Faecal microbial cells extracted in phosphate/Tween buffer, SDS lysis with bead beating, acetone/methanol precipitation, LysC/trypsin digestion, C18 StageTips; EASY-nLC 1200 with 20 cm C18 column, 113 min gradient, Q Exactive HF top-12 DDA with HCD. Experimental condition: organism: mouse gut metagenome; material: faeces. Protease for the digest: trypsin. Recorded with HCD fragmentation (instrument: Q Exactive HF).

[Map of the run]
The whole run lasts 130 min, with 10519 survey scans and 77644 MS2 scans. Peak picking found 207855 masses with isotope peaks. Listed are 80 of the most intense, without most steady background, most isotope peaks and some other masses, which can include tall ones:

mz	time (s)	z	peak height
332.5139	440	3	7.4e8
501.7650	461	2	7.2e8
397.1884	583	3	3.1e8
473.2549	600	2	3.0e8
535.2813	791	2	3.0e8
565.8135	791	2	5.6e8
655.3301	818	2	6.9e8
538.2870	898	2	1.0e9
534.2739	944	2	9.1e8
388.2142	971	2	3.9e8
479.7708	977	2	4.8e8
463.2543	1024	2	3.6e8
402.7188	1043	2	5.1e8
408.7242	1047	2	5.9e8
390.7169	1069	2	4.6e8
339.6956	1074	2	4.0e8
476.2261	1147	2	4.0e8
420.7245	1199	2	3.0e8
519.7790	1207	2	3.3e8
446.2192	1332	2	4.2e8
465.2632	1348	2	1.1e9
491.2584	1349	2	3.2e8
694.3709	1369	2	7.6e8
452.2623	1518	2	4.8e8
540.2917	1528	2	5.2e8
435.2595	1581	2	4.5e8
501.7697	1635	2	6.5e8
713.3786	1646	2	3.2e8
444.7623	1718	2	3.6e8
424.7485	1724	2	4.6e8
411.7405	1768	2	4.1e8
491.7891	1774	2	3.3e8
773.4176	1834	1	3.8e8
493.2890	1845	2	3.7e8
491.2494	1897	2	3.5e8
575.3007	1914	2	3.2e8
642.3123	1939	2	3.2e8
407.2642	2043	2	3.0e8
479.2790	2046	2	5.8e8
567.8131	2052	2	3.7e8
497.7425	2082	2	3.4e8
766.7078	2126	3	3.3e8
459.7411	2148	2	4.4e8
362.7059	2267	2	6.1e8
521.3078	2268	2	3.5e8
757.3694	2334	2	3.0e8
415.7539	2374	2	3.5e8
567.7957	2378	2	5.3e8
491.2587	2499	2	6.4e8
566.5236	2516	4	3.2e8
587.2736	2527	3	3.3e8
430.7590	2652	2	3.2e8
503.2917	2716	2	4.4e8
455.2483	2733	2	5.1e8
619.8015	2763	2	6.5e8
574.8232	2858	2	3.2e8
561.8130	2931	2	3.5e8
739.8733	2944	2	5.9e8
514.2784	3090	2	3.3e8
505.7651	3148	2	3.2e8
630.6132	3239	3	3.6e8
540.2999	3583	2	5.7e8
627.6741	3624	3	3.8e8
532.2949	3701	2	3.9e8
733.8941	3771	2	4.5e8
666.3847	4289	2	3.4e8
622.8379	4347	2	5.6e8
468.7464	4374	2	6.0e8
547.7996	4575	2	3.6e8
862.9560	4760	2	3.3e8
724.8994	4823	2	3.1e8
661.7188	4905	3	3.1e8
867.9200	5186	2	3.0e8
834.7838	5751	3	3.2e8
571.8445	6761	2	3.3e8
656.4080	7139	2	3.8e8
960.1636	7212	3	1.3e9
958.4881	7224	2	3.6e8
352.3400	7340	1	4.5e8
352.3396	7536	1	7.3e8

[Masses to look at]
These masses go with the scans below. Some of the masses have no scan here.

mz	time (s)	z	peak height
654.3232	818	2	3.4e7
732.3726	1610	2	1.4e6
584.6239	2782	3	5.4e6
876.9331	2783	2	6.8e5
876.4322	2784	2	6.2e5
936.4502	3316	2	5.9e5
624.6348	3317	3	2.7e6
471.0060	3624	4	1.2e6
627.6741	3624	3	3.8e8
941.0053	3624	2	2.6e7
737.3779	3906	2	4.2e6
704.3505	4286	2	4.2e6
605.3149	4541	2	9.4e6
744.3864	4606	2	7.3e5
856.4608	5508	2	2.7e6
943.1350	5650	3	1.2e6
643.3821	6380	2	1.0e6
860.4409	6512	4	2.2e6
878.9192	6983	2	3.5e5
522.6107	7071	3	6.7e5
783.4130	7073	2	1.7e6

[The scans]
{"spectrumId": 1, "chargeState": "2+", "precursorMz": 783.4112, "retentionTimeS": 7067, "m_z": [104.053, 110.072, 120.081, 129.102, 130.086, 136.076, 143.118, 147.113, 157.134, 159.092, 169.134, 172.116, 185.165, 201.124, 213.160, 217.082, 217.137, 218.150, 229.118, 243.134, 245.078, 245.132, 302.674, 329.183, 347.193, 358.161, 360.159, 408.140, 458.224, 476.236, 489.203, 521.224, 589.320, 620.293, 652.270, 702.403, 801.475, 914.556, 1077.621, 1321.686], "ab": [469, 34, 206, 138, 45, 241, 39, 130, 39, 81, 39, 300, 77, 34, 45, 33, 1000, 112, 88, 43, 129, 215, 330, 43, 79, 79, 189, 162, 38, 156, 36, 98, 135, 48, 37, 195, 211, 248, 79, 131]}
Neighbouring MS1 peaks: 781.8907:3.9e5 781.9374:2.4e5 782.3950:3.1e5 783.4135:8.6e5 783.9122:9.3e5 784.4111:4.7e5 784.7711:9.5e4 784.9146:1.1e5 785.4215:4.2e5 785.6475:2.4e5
What each peak is: y1 +K 147.113 | y2 +A 218.150 | y3 +E 347.193 | y4 +E 476.236 | y5 +L 589.320 | y6 +L 702.403 | y7 +V 801.475 | y8 +L 914.556 | y9 +Y 1077.621 | y11 +DE 1321.686 | b2 +ML 245.132 | b3 +D 360.159 | b4 +E 489.203 | b5 +Y 652.270 | y1-H2O 129.102 | y1-NH3 130.086 | y2-NH3 201.124 | y3-H2O 329.183 | y4-H2O 458.224 | a2 217.137 | internal-LV-CO 185.165 | internal-LV 213.160 | internal-DE-CO 217.082 | internal-LD 229.118 | internal-LE 243.134 | internal-DE 245.078 | internal-LDE 358.161 | internal-DEY 408.140 | internal-LDEY 521.224 | Imm-M 104.053 | Imm-Y 136.076
Candidate: MLDEYLVLLEEAK
Estimated confidence: 99%

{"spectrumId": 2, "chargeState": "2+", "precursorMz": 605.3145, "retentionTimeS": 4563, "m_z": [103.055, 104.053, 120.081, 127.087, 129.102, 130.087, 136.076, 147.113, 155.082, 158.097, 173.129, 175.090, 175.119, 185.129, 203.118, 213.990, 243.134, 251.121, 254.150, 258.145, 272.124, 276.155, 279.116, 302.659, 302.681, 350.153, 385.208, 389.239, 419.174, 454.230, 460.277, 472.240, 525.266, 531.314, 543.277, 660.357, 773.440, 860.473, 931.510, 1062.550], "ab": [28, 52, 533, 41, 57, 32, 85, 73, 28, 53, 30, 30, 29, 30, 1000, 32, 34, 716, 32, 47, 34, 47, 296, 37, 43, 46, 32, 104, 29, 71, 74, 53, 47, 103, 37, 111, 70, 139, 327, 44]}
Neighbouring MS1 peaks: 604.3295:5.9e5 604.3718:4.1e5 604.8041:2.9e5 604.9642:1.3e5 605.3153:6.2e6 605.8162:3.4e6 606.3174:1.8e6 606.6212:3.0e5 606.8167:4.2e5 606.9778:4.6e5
What each peak is: y1 +K 147.113 | y2 +E 276.155 | y3 +L 389.239 | y4 +A 460.277 | y5 +A 531.314 | y6 +E 660.357 | y7 +I 773.440 | y8 +S 860.473 | y9 +A 931.510 | y10 +M 1062.550 | b2 +FM 279.116 | b3 +A 350.153 | y1-H2O 129.102 | y1-NH3 130.087 | y2-H2O 258.145 | b4-H2O 419.174 | a2 251.121 | internal-AL 185.129 | internal-IE 243.134 | internal-EAA 272.124 | internal-IEAA 385.208 | Imm-M 104.053 | Imm-F 120.081
Candidate: FMASIEAALEK
Estimated confidence: 99%

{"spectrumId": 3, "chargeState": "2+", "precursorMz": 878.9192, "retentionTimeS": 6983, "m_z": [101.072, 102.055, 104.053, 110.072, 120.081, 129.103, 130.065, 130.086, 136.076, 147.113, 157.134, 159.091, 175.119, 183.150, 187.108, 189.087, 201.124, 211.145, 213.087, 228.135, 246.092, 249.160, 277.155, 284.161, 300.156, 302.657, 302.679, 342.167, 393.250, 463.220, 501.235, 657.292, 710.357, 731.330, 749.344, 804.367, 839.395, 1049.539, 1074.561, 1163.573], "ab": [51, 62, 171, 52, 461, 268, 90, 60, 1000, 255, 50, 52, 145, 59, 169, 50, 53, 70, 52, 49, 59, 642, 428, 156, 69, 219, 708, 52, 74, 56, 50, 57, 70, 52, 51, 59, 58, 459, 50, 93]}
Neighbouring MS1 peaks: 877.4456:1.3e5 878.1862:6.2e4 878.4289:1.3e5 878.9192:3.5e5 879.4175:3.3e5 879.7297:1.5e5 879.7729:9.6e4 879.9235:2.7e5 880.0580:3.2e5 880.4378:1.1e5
What each peak is: y1 +K 147.113 | y3 +FV 393.250 | y6 +AMD 710.357 | y7 +E 839.395 | y9 +PI 1049.539 | y10 +N 1163.573 | b2 +YL 277.155 | b4 +AD 463.220 | y1-H2O 129.103 | y1-NH3 130.086 | a2 249.160 | internal-PI-CO 183.150 | internal-PI 211.145 | internal-MN 246.092 | internal-LAD 300.156 | internal-PIEAMD 657.292 | Imm-E 102.055 | Imm-M 104.053 | Imm-F 120.081 | Imm-Y 136.076
Candidate: YLADMNPIEAMDFVK
Estimated confidence: 99%

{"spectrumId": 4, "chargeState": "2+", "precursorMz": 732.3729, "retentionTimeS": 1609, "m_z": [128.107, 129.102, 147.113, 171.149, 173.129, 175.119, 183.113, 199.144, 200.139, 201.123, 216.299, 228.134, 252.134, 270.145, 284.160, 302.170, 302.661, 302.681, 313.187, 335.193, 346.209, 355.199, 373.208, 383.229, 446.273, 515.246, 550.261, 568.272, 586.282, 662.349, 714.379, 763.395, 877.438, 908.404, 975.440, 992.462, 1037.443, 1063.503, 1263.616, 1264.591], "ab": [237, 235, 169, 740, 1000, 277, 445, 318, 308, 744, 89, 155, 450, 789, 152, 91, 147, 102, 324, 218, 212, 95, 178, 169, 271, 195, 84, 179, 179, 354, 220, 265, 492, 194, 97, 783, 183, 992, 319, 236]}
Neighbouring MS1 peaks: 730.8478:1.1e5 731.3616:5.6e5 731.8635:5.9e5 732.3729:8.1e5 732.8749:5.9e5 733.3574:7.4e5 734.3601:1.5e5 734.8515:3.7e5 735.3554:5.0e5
What each peak is: y1 +R 175.119 | y4 +GTL 446.273 | y6 +SE 662.349 | y7 +T 763.395 | y8 +N 877.438 | y9 +D 992.462 | y10 +A 1063.503 | y12 +SL 1263.616 | b2 +VT 201.123 | y9-NH3 975.440 | b2-H2O 183.113 | b3-H2O 270.145 | b4-H2O 383.229 | a2 173.129 | internal-TSL-H2O 284.160 | internal-TSL 302.170 | internal-TSLA 373.208
Candidate: VTSLADNTSEGTLR
Estimated confidence: 99%

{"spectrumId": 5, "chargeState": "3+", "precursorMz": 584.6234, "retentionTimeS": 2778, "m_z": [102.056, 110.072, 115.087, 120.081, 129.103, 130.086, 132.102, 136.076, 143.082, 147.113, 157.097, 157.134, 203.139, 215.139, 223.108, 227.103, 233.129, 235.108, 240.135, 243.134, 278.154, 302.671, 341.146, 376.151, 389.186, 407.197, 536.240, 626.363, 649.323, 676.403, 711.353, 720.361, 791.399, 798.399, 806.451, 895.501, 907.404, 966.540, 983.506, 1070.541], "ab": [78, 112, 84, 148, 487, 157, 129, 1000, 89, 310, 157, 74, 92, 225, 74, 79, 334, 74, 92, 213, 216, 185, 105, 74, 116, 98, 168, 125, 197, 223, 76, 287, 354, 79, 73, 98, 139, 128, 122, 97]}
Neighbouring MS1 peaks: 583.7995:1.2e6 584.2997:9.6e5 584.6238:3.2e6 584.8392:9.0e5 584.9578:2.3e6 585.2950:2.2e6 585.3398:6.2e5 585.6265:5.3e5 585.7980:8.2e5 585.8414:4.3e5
What each peak is: y1 +K 147.113 | y2 +M 278.154 | y3 +E 407.197 | y4 +E 536.240 | y5 +L 649.323 | y6 +A 720.361 | y7 +A 791.399 | b2 +IE 243.134 | b7 798.399 | y1-H2O 129.103 | y1-NH3 130.086 | y3-H2O 389.186 | a2 215.139 | internal-AA-CO 115.087 | internal-AA 143.082 | internal-PE 227.103 | internal-YA 235.108 | internal-PEN 341.146 | Imm-E 102.056 | Imm-Y 136.076
Candidate: IEKPENSYAALEEMK
Estimated confidence: 99%

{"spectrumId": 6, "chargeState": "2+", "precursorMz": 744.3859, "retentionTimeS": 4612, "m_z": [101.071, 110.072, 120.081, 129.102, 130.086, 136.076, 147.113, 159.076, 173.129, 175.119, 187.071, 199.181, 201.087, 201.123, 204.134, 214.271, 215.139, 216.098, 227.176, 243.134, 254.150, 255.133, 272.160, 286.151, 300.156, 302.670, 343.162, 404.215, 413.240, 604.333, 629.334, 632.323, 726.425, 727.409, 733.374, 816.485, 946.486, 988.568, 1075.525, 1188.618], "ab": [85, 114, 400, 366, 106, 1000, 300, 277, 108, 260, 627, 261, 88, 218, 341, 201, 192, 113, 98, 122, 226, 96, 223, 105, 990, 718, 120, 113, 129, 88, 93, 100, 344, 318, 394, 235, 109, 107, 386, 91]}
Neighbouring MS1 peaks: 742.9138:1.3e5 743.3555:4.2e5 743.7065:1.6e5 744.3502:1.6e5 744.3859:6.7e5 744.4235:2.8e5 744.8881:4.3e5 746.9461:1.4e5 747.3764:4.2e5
What each peak is: nothing assigned
Candidate: not identified

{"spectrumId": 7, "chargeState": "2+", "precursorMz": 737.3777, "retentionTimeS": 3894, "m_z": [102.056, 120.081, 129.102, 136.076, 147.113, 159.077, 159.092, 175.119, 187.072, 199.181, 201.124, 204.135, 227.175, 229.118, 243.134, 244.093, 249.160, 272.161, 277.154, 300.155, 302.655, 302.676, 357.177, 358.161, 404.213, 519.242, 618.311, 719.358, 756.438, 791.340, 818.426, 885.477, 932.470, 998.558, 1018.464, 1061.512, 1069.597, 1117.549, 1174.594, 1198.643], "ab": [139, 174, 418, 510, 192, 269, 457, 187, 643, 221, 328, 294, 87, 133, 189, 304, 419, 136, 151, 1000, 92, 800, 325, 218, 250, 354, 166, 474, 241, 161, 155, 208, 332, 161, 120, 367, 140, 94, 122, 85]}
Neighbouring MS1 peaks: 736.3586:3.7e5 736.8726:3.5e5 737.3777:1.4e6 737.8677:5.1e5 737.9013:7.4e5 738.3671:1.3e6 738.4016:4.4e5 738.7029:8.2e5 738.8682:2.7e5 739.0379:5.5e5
What each peak is: y1 +K 147.113 | y2 +G 204.135 | y4 +AE 404.213 | y5 +D 519.242 | y6 +V 618.311 | y7 +T 719.358 | y8 +V 818.426 | y9 +N 932.470 | y10 +E 1061.512 | y11 +L 1174.594 | b2 +DA 187.072 | b3 +L 300.155 | y1-H2O 129.102 | a2 159.077 | a3 272.161 | internal-LL-CO 199.181 | internal-VT 201.124 | internal-LL 227.175 | internal-LE 243.134 | internal-EN 244.093 | internal-LEN 357.177 | Imm-E 102.056
Candidate: DALLENVTVDAEGK
Estimated confidence: 99%

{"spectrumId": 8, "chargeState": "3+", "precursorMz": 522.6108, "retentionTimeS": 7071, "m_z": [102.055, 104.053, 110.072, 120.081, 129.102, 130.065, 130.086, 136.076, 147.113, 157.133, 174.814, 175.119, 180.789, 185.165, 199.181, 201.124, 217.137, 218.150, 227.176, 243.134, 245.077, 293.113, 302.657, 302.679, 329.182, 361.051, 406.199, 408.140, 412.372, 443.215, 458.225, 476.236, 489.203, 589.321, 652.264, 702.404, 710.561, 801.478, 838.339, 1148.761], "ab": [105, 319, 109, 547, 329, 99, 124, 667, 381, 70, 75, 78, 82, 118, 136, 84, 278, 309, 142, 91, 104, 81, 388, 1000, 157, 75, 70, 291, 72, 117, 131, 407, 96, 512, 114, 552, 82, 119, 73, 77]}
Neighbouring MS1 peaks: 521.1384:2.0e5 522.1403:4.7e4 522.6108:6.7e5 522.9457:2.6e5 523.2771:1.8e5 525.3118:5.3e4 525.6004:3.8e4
The same neutral mass as scan 1, in a different charge state and at about the same time. Shared peaks include scan 1's b4, b5, y1, y2, y4, y5, y6 and y7.
What each peak is: y1 +K 147.113 | y2 +A 218.150 | y4 +EE 476.236 | y5 +L 589.321 | y6 +L 702.404 | y7 +V 801.478 | b4 489.203 | b5 +Y 652.264 | y1-H2O 129.102 | y1-NH3 130.086 | y2-NH3 201.124 | y3-H2O 329.182 | y4-H2O 458.225 | a2 217.137 | internal-LL-CO 199.181 | internal-LL 227.176 | internal-LE 243.134 | internal-DE 245.077 | internal-EY 293.113 | internal-EYL 406.199 | internal-DEY 408.140 | internal-LEEA 443.215 | Imm-E 102.055 | Imm-M 104.053 | Imm-Y 136.076
Candidate: MLDEYLVLLEEAK
Estimated confidence: 99%

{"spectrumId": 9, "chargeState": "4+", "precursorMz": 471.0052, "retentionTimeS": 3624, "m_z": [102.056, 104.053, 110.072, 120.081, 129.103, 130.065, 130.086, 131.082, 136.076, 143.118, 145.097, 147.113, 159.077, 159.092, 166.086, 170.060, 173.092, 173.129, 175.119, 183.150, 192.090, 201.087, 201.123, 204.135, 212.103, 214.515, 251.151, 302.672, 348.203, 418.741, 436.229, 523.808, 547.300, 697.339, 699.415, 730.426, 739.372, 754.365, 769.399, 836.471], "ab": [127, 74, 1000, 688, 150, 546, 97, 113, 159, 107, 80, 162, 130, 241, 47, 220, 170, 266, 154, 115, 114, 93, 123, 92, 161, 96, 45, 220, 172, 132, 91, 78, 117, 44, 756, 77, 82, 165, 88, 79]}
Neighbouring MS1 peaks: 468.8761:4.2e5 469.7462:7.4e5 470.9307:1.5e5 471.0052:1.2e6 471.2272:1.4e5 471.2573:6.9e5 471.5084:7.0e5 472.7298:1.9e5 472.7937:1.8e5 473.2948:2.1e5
What each peak is: y1 +R 175.119 | y6 699.415 | y7 +H 836.471 | y7(2+) 418.741 | y9(2+) +PL 523.808 | b2 +AS 159.077 | b14(2+) 697.339 | a2 131.082 | internal-TV-CO 173.129 | internal-TV 201.123 | internal-PN 212.103 | internal-LH 251.151 | internal-PLH 348.203 | Imm-H 110.072 | Imm-F 120.081
Candidate: ASGTSFNAVPLHPNTVLR
Estimated confidence: 90%

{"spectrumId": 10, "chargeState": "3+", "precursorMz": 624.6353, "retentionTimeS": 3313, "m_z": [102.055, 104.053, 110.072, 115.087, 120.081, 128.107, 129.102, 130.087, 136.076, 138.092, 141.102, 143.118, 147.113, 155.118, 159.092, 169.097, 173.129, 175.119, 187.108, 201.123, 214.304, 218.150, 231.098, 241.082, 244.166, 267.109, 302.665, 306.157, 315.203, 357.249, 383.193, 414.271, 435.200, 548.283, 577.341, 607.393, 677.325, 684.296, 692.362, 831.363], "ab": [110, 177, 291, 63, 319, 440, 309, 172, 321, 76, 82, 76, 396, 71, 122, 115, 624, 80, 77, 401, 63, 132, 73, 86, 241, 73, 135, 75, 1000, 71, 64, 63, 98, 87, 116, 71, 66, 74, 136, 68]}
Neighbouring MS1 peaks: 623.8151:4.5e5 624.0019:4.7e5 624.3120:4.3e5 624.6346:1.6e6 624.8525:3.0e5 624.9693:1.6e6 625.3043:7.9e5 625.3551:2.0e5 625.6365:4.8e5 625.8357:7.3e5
What each peak is: y1 +K 147.113 | y2 +A 218.150 | y3 +P 315.203 | y4 +V 414.271 | y5 +Y 577.341 | y6 +D 692.362 | b2 +VT 201.123 | y1-H2O 129.102 | y1-NH3 130.087 | a2 173.129 | internal-PA-CO 141.102 | internal-PA 169.097 | internal-HE 267.109 | internal-PAH 306.157 | internal-PAHE 435.200 | internal-PAHEL 548.283 | internal-PAHELE 677.325 | Imm-E 102.055 | Imm-M 104.053 | Imm-H 110.072 | Imm-Y 136.076
Candidate: VTPAHELEDGMDYVPAK
Estimated confidence: 90%

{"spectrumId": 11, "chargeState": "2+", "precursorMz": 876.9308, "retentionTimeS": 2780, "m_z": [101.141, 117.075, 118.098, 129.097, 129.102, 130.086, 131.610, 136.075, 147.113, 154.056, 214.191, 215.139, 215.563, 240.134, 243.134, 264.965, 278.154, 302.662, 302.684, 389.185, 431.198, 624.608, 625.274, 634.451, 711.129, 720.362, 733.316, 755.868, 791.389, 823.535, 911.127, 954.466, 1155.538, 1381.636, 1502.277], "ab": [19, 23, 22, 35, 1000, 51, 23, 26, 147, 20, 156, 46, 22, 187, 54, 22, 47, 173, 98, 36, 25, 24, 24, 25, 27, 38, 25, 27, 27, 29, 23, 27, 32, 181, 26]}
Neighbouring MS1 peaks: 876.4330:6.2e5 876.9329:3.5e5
What each peak is: y1 +K 147.113 | y2 +M 278.154 | y6 720.362 | y7 +A 791.389 | y8 +Y 954.466 | y10 +NS 1155.538 | y12 +PE 1381.636 | b2 +IE 243.134 | y1-H2O 129.102 | y1-NH3 130.086 | y3-H2O 389.185 | a2 215.139 | Imm-Y 136.075
Candidate: IEKPENSYAALEEMK with an M+1 precursor
Estimated confidence: 99%

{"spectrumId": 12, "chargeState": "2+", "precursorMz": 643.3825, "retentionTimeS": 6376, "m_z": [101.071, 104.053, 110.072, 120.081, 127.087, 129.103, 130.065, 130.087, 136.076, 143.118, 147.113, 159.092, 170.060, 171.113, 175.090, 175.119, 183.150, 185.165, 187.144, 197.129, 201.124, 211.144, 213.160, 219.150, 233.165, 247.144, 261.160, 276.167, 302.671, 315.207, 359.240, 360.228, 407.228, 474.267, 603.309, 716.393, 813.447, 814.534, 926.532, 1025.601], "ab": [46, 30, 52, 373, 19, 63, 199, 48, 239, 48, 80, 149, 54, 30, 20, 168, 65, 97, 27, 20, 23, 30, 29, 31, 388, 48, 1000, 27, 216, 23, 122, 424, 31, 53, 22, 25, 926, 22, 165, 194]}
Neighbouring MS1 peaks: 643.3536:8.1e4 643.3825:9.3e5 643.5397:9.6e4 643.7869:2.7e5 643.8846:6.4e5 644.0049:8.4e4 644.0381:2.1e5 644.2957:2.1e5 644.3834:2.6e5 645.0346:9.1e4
What each peak is: y1 +R 175.119 | y3 +AI 359.240 | y4 +D 474.267 | y5 +E 603.309 | y6 +I 716.393 | y7 +P 813.447 | y7(2+) 407.228 | y8 +I 926.532 | y9 +V 1025.601 | b2 +IF 261.160 | b3 +V 360.228 | a2 233.165 | internal-IP-CO 183.150 | internal-VI-CO 185.165 | internal-IP 211.144 | internal-VI 213.160 | internal-FV-CO 219.150 | internal-FV 247.144 | Imm-F 120.081
Candidate: IFVIPIEDAIR
Estimated confidence: 99%

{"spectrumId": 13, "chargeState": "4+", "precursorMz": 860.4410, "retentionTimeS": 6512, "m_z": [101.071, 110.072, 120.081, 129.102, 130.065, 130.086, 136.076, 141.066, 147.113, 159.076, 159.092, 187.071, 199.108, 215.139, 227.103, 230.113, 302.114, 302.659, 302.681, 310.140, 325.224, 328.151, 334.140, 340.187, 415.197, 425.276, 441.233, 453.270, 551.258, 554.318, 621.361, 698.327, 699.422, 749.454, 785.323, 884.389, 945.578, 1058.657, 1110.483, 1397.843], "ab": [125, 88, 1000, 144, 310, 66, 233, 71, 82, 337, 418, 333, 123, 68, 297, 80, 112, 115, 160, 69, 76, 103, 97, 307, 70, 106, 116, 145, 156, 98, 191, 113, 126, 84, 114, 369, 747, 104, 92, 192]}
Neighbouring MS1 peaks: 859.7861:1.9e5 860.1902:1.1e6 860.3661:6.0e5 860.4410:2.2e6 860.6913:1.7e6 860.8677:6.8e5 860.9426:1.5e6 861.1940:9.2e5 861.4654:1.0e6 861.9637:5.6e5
What each peak is: y1 +K 147.113 | y5 621.361 | y6 +K 749.454 | y8 +PV 945.578 | y9 +I 1058.657 | y12 +PEL 1397.843 | y12(2+) 699.422 | b2 +DA 187.071 | b3 +F 334.140 | b7 785.323 | b8 +V 884.389 | b10 +PE 1110.483 | y1-H2O 129.102 | y1-NH3 130.086 | a2 159.076 | internal-TP 199.108 | internal-LT 215.139 | internal-PE 227.103 | internal-TQ 230.113 | internal-DW 302.114 | internal-PET-H2O 310.140 | internal-PVK 325.224 | internal-PET 328.151 | internal-PEL 340.187 | internal-DWL 415.197 | internal-LTPE 441.233 | internal-PELI 453.270 | Imm-Q 101.071 | Imm-H 110.072 | Imm-F 120.081 | Imm-Y 136.076 | Imm-W 159.092
Candidate: DAFGEQHVPETQGEDWLTPELIPVKPIYTK with an M+1 precursor
Estimated confidence: 90%

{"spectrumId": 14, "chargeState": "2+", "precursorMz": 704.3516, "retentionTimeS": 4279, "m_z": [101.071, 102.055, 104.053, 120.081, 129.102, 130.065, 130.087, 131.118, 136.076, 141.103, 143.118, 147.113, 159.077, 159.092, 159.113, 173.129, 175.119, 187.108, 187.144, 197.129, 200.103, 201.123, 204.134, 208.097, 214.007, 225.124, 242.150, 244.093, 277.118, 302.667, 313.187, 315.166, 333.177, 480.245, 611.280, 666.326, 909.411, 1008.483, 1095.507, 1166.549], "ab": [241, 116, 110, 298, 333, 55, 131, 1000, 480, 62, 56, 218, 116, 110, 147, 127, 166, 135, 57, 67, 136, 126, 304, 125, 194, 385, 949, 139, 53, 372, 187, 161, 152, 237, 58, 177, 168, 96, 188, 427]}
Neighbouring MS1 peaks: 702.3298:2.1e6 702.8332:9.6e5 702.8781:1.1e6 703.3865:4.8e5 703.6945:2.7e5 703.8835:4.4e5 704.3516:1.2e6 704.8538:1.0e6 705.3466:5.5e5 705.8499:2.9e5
What each peak is: y1 +K 147.113 | y2 +G 204.134 | y3 +E 333.177 | y4 +F 480.245 | y5 +W 666.326 | y7 +NE 909.411 | y8 +V 1008.483 | y9 +S 1095.507 | y10 +A 1166.549 | b2 +LQ 242.150 | b3 +A 313.187 | y1-H2O 129.102 | y1-NH3 130.087 | y2-NH3 187.108 | y3-H2O 315.166 | b2-NH3 225.124 | internal-AS 159.077 | internal-QA 200.103 | internal-NE 244.093 | internal-FE 277.118 | Imm-Q 101.071 | Imm-E 102.055 | Imm-F 120.081 | Imm-W 159.092
Candidate: LQASVNEWFEGK
Estimated confidence: 99%

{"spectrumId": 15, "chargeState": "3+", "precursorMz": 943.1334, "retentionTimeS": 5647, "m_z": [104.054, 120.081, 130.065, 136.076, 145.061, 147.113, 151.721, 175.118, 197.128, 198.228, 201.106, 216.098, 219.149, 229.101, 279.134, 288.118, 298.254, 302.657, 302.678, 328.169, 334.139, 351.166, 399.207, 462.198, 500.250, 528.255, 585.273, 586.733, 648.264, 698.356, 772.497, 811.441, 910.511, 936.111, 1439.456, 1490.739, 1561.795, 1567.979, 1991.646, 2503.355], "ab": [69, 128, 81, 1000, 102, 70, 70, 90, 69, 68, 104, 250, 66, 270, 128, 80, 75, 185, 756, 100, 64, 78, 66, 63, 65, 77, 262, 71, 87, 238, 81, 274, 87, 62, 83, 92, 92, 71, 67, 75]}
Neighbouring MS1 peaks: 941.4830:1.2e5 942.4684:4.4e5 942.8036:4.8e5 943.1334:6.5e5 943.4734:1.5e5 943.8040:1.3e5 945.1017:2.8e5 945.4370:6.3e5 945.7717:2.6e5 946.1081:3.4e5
What each peak is: y1 +R 175.118 | y4 +HSE 528.255 | y5 +G 585.273 | y6 +L 698.356 | y7 +I 811.441 | y8 +V 910.511 | y14 1490.739 | y15 +A 1561.795 | b2 +SG 145.061 | b3 +A 216.098 | b5-H2O 462.198 | b7-H2O 648.264 | internal-TGE 288.118 | Imm-M 104.054 | Imm-Y 136.076
Candidate: SGAYTGEVSAPM(ox)VASTGATYVILGHSER
Estimated confidence: 90%

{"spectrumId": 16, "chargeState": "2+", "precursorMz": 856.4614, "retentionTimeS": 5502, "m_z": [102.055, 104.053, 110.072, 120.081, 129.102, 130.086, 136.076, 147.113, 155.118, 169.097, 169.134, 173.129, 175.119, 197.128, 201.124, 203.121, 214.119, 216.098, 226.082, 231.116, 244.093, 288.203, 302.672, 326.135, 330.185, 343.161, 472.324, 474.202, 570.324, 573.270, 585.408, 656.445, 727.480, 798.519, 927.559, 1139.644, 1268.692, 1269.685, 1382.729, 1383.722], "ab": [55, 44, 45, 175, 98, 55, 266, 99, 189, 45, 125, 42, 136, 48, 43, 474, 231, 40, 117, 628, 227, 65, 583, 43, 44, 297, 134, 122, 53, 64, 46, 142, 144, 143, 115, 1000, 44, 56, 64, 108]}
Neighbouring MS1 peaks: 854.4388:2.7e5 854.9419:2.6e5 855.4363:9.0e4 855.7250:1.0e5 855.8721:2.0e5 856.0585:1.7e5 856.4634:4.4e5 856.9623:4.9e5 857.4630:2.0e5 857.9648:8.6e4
What each peak is: y1 +R 175.119 | y2 +L 288.203 | y4 +AI 472.324 | y5 +I 585.408 | y6 +A 656.445 | y7 +A 727.480 | y8 +A 798.519 | y9 +E 927.559 | y11 +PD 1139.644 | y11(2+) 570.324 | y12 +E 1268.692 | y13 +N 1382.729 | b2 +VM 231.116 | b3 +V 330.185 | b5 +NE 573.270 | a2 203.121 | internal-VN 214.119 | internal-NE-CO 216.098 | internal-NE-H2O 226.082 | internal-NE 244.093 | internal-VNE 343.161 | internal-MVNE 474.202 | Imm-E 102.055 | Imm-M 104.053 | y12 M+1 1269.685
Candidate: VMVNEPDEAAAIAILR
Estimated confidence: 99%

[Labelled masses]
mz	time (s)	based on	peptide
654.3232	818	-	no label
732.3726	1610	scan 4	VTSLADNTSEGTLR
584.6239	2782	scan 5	IEKPENSYAALEEMK
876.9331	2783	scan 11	IEKPENSYAALEEMK with an M+1 precursor
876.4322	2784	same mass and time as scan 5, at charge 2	IEKPENSYAALEEMK
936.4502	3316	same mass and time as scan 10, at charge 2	VTPAHELEDGMDYVPAK
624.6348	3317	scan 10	VTPAHELEDGMDYVPAK
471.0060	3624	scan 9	ASGTSFNAVPLHPNTVLR
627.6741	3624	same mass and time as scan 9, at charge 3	ASGTSFNAVPLHPNTVLR
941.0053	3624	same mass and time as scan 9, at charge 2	ASGTSFNAVPLHPNTVLR
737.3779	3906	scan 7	DALLENVTVDAEGK
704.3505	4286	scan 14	LQASVNEWFEGK
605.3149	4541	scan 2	FMASIEAALEK
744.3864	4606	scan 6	no label
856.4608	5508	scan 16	VMVNEPDEAAAIAILR
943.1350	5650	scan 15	SGAYTGEVSAPM(ox)VASTGATYVILGHSER
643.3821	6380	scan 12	IFVIPIEDAIR
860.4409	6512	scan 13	DAFGEQHVPETQGEDWLTPELIPVKPIYTK with an M+1 precursor
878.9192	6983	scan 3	YLADMNPIEAMDFVK
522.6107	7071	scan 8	MLDEYLVLLEEAK
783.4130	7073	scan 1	MLDEYLVLLEEAK